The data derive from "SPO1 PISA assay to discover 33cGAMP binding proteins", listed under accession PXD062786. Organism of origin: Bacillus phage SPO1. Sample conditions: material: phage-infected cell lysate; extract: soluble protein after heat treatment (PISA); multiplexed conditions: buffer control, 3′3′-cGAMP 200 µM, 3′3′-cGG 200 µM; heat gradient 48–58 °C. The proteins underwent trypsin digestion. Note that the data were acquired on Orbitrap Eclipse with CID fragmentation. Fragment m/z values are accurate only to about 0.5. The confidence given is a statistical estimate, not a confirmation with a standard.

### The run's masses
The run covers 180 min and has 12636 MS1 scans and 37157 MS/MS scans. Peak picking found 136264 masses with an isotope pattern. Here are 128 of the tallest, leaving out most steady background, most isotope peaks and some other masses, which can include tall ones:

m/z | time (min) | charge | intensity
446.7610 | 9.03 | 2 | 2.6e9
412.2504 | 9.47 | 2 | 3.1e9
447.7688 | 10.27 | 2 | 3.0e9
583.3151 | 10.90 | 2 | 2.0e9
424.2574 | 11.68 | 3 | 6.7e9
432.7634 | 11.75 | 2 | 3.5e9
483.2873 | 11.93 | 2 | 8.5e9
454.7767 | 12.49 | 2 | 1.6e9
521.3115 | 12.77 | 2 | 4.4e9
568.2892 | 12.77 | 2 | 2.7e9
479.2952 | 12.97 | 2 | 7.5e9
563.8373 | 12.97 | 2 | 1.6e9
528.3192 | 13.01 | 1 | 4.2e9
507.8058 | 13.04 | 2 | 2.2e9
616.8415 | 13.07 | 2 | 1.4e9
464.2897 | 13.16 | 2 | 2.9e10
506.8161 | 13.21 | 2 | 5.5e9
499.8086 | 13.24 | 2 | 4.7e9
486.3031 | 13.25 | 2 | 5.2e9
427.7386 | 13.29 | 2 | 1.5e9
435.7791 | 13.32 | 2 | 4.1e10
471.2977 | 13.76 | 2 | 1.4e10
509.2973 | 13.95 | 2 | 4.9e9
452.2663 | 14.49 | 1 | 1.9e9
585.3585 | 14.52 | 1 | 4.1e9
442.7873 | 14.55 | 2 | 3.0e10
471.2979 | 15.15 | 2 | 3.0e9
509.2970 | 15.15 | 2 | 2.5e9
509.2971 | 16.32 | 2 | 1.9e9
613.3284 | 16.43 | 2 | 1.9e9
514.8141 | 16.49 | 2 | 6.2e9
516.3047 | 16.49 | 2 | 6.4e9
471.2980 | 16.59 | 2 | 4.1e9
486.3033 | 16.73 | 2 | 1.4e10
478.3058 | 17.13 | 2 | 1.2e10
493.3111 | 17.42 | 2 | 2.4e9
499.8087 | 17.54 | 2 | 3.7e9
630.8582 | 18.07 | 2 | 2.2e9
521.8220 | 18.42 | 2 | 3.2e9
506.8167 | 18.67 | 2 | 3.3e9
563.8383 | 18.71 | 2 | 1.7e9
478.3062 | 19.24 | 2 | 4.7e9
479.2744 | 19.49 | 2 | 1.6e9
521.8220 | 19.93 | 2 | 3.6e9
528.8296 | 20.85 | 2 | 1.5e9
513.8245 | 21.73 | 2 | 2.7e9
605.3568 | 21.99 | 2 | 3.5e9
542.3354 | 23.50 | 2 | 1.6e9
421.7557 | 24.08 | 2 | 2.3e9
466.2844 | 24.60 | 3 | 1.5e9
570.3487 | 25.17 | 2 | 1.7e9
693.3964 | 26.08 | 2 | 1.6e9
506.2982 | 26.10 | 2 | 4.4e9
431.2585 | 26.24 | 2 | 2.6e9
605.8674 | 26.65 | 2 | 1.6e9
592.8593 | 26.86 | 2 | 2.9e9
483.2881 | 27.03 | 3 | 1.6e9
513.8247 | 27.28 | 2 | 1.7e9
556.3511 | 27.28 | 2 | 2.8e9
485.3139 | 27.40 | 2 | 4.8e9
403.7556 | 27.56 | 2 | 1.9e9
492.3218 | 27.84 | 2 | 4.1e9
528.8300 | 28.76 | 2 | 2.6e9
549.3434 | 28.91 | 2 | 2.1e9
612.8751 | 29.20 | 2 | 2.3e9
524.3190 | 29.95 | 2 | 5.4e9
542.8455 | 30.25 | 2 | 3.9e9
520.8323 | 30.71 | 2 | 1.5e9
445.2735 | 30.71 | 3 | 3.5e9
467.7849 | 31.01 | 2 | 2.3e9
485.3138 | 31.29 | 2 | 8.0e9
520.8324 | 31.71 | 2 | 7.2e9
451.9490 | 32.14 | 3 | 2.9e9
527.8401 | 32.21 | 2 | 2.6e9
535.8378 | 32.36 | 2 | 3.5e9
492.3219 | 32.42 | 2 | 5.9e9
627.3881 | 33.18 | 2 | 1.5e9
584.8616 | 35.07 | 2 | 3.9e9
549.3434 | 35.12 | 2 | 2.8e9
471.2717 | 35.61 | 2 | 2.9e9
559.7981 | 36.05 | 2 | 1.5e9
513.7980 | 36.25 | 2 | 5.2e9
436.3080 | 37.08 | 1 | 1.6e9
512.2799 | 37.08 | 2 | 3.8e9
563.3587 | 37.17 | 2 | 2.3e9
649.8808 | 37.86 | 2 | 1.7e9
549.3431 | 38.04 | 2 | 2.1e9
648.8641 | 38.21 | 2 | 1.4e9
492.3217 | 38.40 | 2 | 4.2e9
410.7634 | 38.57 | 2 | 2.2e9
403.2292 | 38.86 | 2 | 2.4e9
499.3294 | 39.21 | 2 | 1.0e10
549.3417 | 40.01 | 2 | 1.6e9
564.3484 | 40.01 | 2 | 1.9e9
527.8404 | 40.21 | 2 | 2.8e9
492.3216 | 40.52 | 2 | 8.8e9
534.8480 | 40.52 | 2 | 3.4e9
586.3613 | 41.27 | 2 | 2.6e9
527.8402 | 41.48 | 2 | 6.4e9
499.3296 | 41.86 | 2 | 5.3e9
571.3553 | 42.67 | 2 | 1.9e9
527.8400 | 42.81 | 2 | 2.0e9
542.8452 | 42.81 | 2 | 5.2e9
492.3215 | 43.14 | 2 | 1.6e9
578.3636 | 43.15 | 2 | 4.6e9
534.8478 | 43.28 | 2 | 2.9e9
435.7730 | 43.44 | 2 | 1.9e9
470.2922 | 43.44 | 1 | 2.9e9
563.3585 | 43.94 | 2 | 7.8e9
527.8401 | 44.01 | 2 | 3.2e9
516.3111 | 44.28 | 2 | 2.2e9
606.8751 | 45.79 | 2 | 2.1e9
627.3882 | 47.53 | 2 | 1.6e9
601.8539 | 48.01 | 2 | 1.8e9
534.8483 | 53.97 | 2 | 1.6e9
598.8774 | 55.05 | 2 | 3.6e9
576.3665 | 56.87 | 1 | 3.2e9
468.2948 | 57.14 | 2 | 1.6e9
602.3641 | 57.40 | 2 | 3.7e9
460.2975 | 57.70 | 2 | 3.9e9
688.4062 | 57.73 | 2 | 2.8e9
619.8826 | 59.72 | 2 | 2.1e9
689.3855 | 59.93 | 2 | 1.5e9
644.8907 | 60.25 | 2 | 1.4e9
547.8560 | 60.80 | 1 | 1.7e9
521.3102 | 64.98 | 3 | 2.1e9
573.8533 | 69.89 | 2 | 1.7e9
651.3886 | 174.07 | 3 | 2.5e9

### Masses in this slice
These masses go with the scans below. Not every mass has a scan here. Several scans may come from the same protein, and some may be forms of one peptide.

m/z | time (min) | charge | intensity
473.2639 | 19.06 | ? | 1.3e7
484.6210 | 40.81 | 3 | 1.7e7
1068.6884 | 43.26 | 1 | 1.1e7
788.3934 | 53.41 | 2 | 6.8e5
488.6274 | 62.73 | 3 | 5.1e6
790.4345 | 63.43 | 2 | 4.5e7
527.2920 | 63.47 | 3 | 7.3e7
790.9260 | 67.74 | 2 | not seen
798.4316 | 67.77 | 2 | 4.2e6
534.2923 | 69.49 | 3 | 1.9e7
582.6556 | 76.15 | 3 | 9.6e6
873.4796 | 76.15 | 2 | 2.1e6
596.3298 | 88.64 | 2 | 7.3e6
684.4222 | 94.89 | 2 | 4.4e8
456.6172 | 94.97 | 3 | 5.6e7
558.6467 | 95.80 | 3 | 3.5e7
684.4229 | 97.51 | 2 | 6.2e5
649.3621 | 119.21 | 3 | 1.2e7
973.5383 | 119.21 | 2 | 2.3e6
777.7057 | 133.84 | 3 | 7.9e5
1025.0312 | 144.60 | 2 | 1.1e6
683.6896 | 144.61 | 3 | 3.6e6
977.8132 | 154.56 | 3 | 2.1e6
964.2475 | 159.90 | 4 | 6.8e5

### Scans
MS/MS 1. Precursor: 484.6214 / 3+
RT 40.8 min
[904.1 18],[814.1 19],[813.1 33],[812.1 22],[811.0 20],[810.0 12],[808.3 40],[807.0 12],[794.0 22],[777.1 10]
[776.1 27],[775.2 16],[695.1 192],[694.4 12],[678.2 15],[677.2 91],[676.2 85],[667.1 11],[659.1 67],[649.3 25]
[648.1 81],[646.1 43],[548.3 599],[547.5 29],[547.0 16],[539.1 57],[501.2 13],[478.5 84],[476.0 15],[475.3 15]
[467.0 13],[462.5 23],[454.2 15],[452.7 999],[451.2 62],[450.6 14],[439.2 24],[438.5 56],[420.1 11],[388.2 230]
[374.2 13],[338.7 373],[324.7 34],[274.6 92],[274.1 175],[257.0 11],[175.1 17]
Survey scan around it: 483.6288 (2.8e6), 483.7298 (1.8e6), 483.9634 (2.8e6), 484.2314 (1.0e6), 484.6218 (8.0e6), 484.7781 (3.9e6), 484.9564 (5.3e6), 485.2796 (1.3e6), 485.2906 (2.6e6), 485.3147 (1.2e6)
Peak annotations: 451.2 -> y1, 548.3 -> y2, 274.6 -> y2++, 677.2 -> y3, 776.1 -> y4, 539.1 -> b2, 676.2 -> b3, 338.7 -> b3++, 388.2 -> b4++, 452.7 -> b5++, 648.1 -> a3, 478.5 -> precursor-H2O+++, 678.2 -> y3 M+1, 777.1 -> y4 M+1
Candidate peptides:
- [TMTpro]-YAHVEPK[TMTpro] - high, 99%

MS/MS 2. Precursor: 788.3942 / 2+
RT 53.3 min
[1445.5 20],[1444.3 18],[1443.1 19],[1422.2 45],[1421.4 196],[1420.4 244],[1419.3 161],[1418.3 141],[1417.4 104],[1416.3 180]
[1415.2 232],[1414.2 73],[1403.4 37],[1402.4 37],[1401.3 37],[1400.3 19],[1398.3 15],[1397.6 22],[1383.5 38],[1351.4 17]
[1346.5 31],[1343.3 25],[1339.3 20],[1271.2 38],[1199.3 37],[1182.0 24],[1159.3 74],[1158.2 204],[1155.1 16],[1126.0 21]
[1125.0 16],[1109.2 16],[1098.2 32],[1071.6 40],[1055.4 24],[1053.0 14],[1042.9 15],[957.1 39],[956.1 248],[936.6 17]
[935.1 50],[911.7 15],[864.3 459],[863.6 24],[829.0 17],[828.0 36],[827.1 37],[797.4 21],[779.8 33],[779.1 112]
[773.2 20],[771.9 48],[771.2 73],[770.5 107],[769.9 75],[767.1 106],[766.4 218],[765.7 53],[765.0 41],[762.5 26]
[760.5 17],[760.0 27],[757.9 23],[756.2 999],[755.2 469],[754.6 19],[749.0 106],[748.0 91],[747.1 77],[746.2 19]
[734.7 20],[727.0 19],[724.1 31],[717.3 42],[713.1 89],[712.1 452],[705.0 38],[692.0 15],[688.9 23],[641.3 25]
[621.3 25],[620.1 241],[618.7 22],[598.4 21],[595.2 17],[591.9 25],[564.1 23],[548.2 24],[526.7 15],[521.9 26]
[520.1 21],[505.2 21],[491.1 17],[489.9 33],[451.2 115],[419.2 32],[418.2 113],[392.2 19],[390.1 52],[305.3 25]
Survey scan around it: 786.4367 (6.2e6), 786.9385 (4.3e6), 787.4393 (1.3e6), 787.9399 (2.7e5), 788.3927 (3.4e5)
Peak annotations: 712.1 -> y6, 827.1 -> y7, 956.1 -> y8, 1158.2 -> y10, 418.2 -> b1, 620.1 -> b3, 749.0 -> b4, 864.3 -> b5, 935.1 -> b6, 1098.2 -> b7, 1199.3 -> b8, 1401.3 -> b10, 1383.5 -> b10-H2O, 390.1 -> a1, 779.1 -> precursor-H2O++, 419.2 -> b1 M+1, 713.1 -> y6 M+1, 957.1 -> y8 M+1, 1159.3 -> y10 M+1, 1402.4 -> b10 M+1
Candidate peptides:
- [TMTpro]-ISDEDAYTTTR - high, 99%

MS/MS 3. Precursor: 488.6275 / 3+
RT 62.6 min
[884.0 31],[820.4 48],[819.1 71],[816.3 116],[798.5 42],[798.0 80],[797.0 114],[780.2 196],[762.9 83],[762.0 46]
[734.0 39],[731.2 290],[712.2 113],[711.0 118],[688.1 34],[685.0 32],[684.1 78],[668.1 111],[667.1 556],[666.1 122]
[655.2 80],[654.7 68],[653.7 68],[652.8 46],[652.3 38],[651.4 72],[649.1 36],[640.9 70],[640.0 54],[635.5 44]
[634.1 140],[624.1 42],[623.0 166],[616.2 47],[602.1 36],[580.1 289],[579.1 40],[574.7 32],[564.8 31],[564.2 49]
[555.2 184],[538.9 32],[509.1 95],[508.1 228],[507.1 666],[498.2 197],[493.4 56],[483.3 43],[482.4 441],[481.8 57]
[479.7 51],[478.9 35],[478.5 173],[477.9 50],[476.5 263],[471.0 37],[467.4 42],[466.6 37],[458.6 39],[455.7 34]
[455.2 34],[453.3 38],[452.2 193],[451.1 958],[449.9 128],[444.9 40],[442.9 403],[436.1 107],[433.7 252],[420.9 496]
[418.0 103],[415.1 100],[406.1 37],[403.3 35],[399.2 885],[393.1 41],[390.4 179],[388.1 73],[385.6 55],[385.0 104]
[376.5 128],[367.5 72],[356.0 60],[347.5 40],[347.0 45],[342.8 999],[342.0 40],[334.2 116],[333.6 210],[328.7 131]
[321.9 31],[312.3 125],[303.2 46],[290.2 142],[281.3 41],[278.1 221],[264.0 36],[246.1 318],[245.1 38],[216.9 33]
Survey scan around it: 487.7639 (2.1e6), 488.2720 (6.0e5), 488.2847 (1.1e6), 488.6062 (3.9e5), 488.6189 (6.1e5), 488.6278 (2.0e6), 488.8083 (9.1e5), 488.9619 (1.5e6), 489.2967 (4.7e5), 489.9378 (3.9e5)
Peak annotations: 451.1 -> y1, 580.1 -> y2, 667.1 -> y3, 334.2 -> y3++, 780.2 -> y4, 418.0 -> b1, 555.2 -> b2, 278.1 -> b2++, 342.8 -> b3++, 399.2 -> b4++, 442.9 -> b5++, 507.1 -> b6++, 666.1 -> b3-H2O, 433.7 -> b5-H2O++, 498.2 -> b6-H2O++, 482.4 -> precursor-H2O+++, 452.2 -> y1 M+1, 668.1 -> y3 M+1
Candidate peptides:
- [TMTpro]-IHELSEK[TMTpro] - high, 98%

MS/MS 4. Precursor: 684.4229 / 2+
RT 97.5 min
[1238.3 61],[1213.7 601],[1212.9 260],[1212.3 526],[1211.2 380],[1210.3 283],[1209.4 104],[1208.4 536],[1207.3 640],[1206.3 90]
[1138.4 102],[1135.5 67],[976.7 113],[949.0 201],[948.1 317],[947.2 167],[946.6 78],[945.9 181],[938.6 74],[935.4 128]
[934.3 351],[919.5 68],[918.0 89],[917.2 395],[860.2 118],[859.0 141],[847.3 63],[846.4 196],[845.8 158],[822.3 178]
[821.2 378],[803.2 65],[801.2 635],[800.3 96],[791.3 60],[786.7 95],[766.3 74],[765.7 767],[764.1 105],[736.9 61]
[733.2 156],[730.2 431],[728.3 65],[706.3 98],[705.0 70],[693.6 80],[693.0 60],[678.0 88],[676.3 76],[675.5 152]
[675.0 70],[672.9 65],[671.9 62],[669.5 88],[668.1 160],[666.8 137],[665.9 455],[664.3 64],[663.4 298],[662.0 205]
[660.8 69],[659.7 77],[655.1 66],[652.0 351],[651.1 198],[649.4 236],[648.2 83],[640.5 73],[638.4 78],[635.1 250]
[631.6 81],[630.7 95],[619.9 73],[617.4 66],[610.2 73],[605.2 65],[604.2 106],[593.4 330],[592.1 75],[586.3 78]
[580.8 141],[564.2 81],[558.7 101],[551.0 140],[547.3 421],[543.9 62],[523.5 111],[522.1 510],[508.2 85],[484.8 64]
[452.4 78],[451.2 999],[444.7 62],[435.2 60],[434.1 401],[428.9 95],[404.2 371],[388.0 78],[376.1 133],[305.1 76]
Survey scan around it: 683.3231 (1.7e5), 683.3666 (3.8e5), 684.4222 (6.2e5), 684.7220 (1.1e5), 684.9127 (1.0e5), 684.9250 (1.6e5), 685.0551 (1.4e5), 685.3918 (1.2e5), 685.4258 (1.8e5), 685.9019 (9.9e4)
Peak annotations: 451.2 -> y1, 522.1 -> y2, 635.1 -> y3, 764.1 -> y4, 821.2 -> y5, 934.3 -> y6, 434.1 -> b1, 547.3 -> b2, 604.2 -> b3, 733.2 -> b4, 846.4 -> b5, 917.2 -> b6, 803.2 -> y5-H2O, 586.3 -> b3-H2O, 675.5 -> precursor-H2O++, 435.2 -> b1 M+1, 822.3 -> y5 M+1, 847.3 -> b5 M+1, 935.4 -> y6 M+1
Candidate peptides:
- [TMTpro]-EIGELAK[TMTpro] - high, 98%

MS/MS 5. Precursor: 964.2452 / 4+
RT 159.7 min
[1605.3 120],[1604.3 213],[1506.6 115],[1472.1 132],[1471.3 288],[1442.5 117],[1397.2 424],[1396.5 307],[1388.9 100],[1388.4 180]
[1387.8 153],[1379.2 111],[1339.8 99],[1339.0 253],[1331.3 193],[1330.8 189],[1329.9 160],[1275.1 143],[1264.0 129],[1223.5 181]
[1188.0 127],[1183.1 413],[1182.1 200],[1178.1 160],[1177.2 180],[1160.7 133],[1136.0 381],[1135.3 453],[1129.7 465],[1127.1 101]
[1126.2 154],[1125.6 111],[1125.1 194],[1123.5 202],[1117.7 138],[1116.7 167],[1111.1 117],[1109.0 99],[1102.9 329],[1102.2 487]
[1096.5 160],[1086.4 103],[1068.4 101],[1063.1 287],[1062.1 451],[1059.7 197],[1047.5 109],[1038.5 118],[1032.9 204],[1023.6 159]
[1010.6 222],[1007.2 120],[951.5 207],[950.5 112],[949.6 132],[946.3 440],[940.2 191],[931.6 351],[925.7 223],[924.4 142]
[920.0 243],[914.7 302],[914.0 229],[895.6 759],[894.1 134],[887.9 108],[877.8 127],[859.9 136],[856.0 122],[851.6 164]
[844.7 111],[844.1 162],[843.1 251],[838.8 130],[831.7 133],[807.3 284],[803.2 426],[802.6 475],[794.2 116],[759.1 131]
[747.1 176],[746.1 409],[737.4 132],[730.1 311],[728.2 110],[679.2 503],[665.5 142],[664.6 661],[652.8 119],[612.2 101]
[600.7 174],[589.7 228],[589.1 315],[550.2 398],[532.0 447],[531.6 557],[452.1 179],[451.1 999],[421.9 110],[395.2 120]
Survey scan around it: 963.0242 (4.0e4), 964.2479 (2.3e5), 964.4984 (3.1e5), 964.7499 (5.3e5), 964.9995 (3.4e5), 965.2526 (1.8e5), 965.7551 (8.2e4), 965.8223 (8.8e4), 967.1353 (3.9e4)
Peak annotations: 451.1 -> y1, 550.2 -> y2, 679.2 -> y3, 807.3 -> y4, 1062.1 -> y7, 531.6 -> y7++, 589.1 -> y8++, 1032.9 -> y16++, 1125.6 -> y18++, 1182.1 -> y19++, 1442.5 -> y23++, 730.1 -> b5, 895.6 -> b15++, 1160.7 -> b20++, 1275.1 -> b22++, 1339.0 -> b23++, 1397.2 -> b24++, 1068.4 -> y17++ or b9-NH3, 452.1 -> y1 M+1, 1063.1 -> y7 M+1
Candidate peptides:
- [TMTpro]-ALIGALAGNNEYINAEGTNEQTQDPSAQEVK[TMTpro] - high, 99%

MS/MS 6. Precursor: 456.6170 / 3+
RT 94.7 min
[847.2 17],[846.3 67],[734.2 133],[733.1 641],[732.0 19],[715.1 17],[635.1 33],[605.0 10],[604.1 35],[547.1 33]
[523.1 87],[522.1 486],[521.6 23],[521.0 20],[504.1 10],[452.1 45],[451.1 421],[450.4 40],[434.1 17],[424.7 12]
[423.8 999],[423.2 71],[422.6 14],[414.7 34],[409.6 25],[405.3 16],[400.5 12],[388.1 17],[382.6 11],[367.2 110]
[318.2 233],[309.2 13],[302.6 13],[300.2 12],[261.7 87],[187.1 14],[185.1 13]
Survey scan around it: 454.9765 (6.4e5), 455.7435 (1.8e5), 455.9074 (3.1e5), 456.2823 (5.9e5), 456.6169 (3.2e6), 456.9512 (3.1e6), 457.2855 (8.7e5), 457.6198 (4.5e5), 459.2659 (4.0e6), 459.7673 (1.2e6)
Same neutral mass as scan 4, in a different charge state, but 3 min earlier. Recurring here: scan 4's b2, b3, b4, b5, y1, y2 and y3.
Peak annotations: 451.1 -> y1, 522.1 -> y2, 261.7 -> y2++, 635.1 -> y3, 318.2 -> y3++, 547.1 -> b2, 604.1 -> b3, 733.1 -> b4, 367.2 -> b4++, 846.3 -> b5, 423.8 -> b5++, 414.7 -> b5-H2O++, 452.1 -> y1 M+1, 523.1 -> y2 M+1, 605.0 -> b3 M+1, 734.2 -> b4 M+1, 847.2 -> b5 M+1
Candidate peptides:
- [TMTpro]-EIGELAK[TMTpro] - high, 99%

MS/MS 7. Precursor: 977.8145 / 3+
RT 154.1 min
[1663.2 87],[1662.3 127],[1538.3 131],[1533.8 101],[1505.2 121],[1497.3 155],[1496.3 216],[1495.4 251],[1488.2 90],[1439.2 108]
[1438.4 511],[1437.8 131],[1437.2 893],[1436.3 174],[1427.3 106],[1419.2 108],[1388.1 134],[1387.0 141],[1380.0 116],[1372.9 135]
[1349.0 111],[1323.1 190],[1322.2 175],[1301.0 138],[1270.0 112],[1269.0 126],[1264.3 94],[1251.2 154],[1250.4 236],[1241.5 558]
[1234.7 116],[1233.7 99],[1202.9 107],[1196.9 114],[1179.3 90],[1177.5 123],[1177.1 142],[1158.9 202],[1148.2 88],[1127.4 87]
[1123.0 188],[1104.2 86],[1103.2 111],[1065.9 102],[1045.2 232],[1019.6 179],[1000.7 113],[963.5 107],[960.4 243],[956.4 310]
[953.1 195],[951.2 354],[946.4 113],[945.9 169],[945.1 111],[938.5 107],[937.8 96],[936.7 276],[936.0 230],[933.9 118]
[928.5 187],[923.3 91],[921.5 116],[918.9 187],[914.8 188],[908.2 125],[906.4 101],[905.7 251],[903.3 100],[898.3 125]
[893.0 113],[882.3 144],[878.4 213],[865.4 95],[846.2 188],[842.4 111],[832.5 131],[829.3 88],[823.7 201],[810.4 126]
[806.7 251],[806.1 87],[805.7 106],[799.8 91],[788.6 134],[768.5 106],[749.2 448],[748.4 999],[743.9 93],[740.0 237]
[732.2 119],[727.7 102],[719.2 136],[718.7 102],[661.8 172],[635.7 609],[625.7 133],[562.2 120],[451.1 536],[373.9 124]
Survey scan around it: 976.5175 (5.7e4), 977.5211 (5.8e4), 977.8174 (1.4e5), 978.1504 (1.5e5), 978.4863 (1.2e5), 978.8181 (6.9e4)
Peak annotations: 451.1 -> y1, 635.7 -> y7++, 748.4 -> y9++, 806.1 -> y10++, 1533.8 -> b11, 905.7 -> b13++, 1177.1 -> b17++, 1241.5 -> b18++
Candidate peptides:
- [TMTpro]-IAELDEQM[Oxidation]ADPEFWNDQQK[TMTpro] - high, 99%

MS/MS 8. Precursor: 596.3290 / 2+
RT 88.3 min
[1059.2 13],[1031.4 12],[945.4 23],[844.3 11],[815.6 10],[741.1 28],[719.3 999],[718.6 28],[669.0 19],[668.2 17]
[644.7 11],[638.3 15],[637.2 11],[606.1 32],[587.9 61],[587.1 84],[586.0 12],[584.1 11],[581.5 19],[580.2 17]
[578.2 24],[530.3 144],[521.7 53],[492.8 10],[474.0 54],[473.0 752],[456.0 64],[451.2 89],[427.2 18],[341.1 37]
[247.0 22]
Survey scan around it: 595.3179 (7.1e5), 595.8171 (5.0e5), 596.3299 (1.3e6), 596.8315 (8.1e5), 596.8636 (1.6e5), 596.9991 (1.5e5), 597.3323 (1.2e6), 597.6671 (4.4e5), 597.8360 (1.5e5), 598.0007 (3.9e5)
Peak annotations: 247.0 -> y2, 473.0 -> y4, 606.1 -> b3, 719.3 -> b4, 945.4 -> b6, 456.0 -> y4-NH3, 578.2 -> a3, 587.1 -> precursor-H2O++, 474.0 -> y4 M+1
Candidate peptides:
- [TMTpro]-TSLLPENN - high, 99%

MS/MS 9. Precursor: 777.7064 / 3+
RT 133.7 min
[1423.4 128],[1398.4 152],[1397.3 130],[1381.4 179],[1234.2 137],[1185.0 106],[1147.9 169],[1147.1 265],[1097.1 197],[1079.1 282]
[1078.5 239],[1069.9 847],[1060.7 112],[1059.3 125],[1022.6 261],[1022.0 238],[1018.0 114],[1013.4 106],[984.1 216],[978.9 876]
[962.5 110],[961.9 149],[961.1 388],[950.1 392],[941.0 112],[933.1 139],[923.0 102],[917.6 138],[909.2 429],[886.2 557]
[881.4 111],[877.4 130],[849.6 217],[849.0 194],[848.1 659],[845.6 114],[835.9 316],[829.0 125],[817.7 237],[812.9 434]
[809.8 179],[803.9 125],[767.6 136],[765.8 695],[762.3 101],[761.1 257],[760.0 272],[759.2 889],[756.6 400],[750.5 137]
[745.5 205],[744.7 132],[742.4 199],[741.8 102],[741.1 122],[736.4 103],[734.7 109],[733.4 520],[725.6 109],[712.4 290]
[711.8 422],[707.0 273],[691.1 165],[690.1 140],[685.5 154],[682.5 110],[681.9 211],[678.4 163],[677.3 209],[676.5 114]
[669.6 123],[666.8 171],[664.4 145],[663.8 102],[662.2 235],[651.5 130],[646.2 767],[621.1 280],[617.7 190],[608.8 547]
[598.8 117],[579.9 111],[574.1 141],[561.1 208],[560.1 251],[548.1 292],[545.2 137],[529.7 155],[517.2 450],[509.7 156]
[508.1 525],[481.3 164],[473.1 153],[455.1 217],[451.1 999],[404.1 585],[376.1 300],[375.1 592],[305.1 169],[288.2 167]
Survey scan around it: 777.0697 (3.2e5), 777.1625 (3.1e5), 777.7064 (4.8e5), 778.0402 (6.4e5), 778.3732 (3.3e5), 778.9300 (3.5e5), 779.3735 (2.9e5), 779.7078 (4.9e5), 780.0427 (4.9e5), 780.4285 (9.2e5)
Peak annotations: 375.1 -> y3, 560.1 -> y5, 707.0 -> y6, 835.9 -> y7, 950.1 -> y8, 1097.1 -> y9, 685.5 -> y12++, 662.2 -> b3, 848.1 -> b5, 961.1 -> b6, 1234.2 -> b9, 617.7 -> b9++, 1381.4 -> b10, 812.9 -> b12++, 886.2 -> b13++, 978.9 -> b15++, 608.8 -> b9-H2O++, 1069.9 -> b17-H2O++, 691.1 -> b10++ or a4, 849.0 -> b5 M+1, 961.9 -> b6 M+1
Candidate peptides:
- [TMTpro]-DELGELGESFNEM[Oxidation]GQSLR - high, 99%

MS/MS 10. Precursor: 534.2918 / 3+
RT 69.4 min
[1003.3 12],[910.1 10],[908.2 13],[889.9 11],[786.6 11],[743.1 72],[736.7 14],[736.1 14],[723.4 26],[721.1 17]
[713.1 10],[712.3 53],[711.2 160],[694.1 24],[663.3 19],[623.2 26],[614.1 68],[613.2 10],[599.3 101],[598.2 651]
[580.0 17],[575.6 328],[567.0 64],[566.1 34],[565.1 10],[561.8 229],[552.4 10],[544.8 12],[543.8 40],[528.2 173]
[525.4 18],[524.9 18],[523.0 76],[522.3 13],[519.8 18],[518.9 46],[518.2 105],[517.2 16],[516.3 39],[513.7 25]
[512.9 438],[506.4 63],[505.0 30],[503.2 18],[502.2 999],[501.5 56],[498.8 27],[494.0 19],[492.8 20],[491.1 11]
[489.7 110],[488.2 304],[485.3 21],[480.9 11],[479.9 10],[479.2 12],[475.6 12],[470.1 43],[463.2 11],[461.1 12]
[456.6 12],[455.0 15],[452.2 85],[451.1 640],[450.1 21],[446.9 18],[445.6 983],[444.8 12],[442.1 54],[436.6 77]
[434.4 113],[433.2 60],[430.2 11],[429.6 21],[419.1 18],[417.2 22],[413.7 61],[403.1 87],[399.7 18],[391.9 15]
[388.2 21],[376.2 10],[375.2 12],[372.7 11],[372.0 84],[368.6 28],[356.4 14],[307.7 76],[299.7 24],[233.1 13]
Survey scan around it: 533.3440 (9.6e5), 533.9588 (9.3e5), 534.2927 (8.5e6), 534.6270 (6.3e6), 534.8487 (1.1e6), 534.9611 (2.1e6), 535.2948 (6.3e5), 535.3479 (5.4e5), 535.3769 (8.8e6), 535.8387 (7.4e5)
Peak annotations: 451.1 -> y1, 598.2 -> y2, 299.7 -> y2++, 711.2 -> y3, 429.6 -> y4++, 442.1 -> b1, 614.1 -> b3, 743.1 -> b4, 372.0 -> b4++, 445.6 -> b5++, 502.2 -> b6++, 575.6 -> b7++, 433.2 -> y1-H2O, 528.2 -> precursor-H2O+++, 452.2 -> y1 M+1, 599.3 -> y2 M+1, 712.3 -> y3 M+1
Candidate peptides:
- [TMTpro]-HGDEM[Oxidation]LFK[TMTpro] - high, 99%

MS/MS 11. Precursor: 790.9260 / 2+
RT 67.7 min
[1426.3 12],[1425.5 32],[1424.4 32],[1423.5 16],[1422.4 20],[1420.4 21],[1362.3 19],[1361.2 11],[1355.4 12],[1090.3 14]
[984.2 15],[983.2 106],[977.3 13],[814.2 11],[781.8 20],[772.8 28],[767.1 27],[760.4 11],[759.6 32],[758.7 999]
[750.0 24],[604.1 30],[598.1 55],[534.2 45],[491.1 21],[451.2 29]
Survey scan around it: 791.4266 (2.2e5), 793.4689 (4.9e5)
Peak annotations: 451.2 -> y1, 598.1 -> y2, 491.1 -> b2, 604.1 -> b3, 767.1 -> b4, 983.2 -> b6, 781.8 -> precursor-H2O++, 984.2 -> b6 M+1
Candidate peptides:
- [TMTpro]-GELYTN[Deamidated]M[Oxidation]K[TMTpro] - medium, 75%
- other - very low, 25%

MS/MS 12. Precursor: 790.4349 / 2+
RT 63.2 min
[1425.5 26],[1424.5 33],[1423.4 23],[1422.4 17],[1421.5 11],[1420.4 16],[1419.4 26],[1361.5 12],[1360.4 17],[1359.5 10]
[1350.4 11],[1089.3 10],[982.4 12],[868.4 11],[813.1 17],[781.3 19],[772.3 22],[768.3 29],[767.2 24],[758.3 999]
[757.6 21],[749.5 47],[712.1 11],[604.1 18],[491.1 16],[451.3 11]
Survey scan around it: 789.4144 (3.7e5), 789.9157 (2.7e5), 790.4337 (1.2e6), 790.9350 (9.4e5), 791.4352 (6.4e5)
Peak annotations: 767.2 -> b4, 982.4 -> b6
Candidate peptides:
- [TMTpro]-GELYTNM[Oxidation]K[TMTpro] - fairly high, 90%

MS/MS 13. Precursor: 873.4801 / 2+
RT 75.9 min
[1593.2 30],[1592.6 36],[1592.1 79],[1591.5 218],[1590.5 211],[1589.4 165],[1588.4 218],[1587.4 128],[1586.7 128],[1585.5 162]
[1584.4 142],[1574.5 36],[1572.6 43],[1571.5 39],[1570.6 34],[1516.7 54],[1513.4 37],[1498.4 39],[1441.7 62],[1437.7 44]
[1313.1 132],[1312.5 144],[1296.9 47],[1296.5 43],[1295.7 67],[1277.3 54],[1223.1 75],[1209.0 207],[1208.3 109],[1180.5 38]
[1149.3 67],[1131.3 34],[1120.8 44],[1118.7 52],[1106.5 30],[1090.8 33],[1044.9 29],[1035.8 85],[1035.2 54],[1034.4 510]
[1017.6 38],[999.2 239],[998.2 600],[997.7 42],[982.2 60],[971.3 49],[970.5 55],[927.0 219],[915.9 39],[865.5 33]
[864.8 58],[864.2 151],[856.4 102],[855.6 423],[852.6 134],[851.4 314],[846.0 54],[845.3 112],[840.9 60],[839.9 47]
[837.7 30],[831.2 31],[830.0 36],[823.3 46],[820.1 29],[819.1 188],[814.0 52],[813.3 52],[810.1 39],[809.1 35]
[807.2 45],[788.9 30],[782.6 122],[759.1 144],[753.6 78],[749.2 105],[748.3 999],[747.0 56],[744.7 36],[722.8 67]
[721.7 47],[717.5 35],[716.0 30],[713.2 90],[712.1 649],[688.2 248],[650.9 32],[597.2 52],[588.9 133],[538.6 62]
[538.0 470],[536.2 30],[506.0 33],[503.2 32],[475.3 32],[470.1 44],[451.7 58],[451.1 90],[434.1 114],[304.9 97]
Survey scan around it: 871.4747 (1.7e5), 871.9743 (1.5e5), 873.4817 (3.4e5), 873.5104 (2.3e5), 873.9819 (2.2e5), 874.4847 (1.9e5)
Peak annotations: 451.1 -> y1, 538.0 -> y2, 748.3 -> y4, 819.1 -> y5, 1034.4 -> y7, 1149.3 -> y8, 1312.5 -> y9, 434.1 -> b1, 597.2 -> b2, 712.1 -> b3, 813.3 -> b4, 927.0 -> b5, 998.2 -> b6, 1208.3 -> b8, 1277.3 -> b9-H2O, 864.2 -> precursor-H2O++, 713.2 -> b3 M+1, 749.2 -> y4 M+1, 820.1 -> y5 M+1, 999.2 -> b6 M+1, 1035.2 -> y7 M+1
Candidate peptides:
- [TMTpro]-EYDTNAPISK[TMTpro] - high, 99%

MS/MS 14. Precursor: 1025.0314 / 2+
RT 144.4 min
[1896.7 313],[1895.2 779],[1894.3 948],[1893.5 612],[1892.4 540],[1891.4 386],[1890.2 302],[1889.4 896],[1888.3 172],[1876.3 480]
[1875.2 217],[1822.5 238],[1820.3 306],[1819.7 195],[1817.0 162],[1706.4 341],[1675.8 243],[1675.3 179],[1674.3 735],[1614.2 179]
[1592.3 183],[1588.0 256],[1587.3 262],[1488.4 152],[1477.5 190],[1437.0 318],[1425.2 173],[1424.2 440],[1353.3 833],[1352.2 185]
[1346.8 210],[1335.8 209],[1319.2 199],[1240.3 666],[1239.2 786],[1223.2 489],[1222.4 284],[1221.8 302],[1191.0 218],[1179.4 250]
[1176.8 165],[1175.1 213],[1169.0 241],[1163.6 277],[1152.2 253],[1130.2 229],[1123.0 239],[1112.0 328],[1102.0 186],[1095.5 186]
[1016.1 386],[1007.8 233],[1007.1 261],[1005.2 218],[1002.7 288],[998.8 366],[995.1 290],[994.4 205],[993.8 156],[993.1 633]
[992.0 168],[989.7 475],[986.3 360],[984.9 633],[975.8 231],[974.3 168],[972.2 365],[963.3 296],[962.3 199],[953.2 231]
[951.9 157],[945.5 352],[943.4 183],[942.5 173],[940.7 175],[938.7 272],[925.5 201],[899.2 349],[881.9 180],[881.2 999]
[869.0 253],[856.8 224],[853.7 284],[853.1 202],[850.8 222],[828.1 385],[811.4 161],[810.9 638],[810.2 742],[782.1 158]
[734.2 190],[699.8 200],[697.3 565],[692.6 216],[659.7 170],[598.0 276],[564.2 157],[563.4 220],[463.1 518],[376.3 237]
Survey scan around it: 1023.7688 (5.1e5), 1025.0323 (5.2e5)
Peak annotations: 881.2 -> y7, 1239.2 -> y10, 376.3 -> b1, 463.1 -> b2, 697.3 -> b4, 598.0 -> a3, 810.2 -> y6 or b5, 1222.4 -> b9-NH3 or y10-NH3, 1016.1 -> precursor-H2O++, 1240.3 -> y10 M+1
Candidate peptides:
- [TMTpro]-ASYALQTEAPFEYVR - high, 99%

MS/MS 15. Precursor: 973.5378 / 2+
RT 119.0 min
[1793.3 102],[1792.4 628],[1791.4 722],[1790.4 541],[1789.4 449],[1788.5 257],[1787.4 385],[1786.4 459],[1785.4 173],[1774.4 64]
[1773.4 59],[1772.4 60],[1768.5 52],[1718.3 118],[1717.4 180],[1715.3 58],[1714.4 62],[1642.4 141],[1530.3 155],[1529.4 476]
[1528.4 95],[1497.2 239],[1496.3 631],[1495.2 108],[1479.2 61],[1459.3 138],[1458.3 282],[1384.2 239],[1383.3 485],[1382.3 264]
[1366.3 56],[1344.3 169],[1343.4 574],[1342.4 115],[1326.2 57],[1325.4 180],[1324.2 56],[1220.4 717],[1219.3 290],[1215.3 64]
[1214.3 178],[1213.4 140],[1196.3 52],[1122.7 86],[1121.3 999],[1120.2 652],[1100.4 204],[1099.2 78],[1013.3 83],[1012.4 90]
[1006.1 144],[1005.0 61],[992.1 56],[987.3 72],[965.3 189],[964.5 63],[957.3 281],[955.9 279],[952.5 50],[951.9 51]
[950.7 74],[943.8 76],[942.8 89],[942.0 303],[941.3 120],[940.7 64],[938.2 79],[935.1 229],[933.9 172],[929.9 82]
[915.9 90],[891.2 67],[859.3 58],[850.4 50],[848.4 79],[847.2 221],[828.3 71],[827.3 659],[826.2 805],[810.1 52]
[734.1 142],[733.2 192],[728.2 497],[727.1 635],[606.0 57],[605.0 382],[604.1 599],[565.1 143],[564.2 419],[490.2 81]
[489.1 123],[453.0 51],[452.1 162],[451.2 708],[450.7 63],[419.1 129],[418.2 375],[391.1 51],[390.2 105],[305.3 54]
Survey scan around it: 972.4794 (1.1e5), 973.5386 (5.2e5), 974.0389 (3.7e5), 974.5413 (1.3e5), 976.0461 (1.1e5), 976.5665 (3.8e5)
Peak annotations: 451.2 -> y1, 564.2 -> y2, 727.1 -> y3, 826.2 -> y4, 941.3 -> y5, 1012.4 -> y6, 1099.2 -> y7, 1213.4 -> y8, 1342.4 -> y9, 1528.4 -> y11, 418.2 -> b1, 489.1 -> b2, 604.1 -> b3, 733.2 -> b4, 847.2 -> b5, 1120.2 -> b8, 1219.3 -> b9, 1382.3 -> b10, 1196.3 -> y8-NH3, 1325.4 -> y9-NH3, 987.3 -> b7-H2O, 390.2 -> a1, 964.5 -> precursor-H2O++, 419.1 -> b1 M+1, 452.1 -> y1 M+1, 565.1 -> y2 M+1, 848.4 -> b5 M+1, 1326.2 -> y9-NH3 M+1
Candidate peptides:
- [TMTpro]-LADENSADVYLK[TMTpro] - high, 99%

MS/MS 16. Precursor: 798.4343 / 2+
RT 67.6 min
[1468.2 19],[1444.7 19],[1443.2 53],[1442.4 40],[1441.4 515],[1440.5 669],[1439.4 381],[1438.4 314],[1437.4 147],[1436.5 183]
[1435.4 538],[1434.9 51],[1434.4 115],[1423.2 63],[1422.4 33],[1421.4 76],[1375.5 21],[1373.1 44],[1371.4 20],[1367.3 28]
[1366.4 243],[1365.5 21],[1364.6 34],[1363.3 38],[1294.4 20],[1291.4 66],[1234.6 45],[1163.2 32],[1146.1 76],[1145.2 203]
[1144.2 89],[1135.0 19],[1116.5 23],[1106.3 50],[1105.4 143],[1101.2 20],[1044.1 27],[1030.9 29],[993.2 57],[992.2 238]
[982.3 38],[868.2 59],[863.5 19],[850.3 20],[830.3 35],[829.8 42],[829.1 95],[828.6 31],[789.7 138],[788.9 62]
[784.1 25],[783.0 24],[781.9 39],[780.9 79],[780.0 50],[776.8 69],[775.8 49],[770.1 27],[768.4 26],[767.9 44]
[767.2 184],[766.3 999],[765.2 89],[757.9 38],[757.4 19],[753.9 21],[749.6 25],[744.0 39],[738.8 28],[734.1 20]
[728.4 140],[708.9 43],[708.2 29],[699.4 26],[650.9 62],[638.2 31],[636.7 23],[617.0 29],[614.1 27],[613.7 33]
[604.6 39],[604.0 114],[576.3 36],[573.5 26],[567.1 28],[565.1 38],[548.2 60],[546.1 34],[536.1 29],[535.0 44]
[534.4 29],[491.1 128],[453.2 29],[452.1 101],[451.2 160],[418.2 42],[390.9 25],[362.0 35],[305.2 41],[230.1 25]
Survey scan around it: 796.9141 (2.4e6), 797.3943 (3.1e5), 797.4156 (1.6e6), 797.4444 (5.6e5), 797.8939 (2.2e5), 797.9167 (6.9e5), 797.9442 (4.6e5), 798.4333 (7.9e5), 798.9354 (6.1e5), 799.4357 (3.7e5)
Peak annotations: 451.2 -> y1, 614.1 -> y2, 728.4 -> y3, 829.1 -> y4, 992.2 -> y5, 1105.4 -> y6, 362.0 -> b1, 491.1 -> b2, 604.0 -> b3, 868.2 -> b5, 982.3 -> b6, 1145.2 -> b7, 850.3 -> b5-H2O, 993.2 -> y5 M+1, 1106.3 -> y6 M+1, 1146.1 -> b7 M+1
Candidate peptides:
- [TMTpro]-GELYTNM[Dioxidation]K[TMTpro] - low, 40%
- other - low, 60%

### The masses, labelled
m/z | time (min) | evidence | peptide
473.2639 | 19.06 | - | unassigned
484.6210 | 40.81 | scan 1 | [TMTpro]-YAHVEPK[TMTpro]
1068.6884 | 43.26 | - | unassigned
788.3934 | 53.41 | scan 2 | [TMTpro]-ISDEDAYTTTR
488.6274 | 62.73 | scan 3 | [TMTpro]-IHELSEK[TMTpro]
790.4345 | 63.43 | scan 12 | [TMTpro]-GELYTNM[Oxidation]K[TMTpro]
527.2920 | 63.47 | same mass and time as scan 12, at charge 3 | [TMTpro]-GELYTNM[Oxidation]K[TMTpro]
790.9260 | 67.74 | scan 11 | [TMTpro]-GELYTN[Deamidated]M[Oxidation]K[TMTpro] (uncertain)
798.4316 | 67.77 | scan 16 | [TMTpro]-GELYTNM[Dioxidation]K[TMTpro] (only a guess)
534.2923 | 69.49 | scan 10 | [TMTpro]-HGDEM[Oxidation]LFK[TMTpro]
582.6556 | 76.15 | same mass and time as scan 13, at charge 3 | [TMTpro]-EYDTNAPISK[TMTpro]
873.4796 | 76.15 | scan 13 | [TMTpro]-EYDTNAPISK[TMTpro]
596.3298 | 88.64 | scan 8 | [TMTpro]-TSLLPENN
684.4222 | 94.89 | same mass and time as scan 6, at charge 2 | [TMTpro]-EIGELAK[TMTpro]
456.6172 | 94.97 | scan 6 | [TMTpro]-EIGELAK[TMTpro]
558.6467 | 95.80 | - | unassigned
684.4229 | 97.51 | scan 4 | [TMTpro]-EIGELAK[TMTpro]
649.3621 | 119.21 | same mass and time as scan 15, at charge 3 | [TMTpro]-LADENSADVYLK[TMTpro]
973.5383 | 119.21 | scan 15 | [TMTpro]-LADENSADVYLK[TMTpro]
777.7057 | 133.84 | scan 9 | [TMTpro]-DELGELGESFNEM[Oxidation]GQSLR
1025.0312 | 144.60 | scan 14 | [TMTpro]-ASYALQTEAPFEYVR
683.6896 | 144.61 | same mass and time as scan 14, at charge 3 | [TMTpro]-ASYALQTEAPFEYVR
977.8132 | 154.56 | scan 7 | [TMTpro]-IAELDEQM[Oxidation]ADPEFWNDQQK[TMTpro]
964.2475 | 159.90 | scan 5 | [TMTpro]-ALIGALAGNNEYINAEGTNEQTQDPSAQEVK[TMTpro]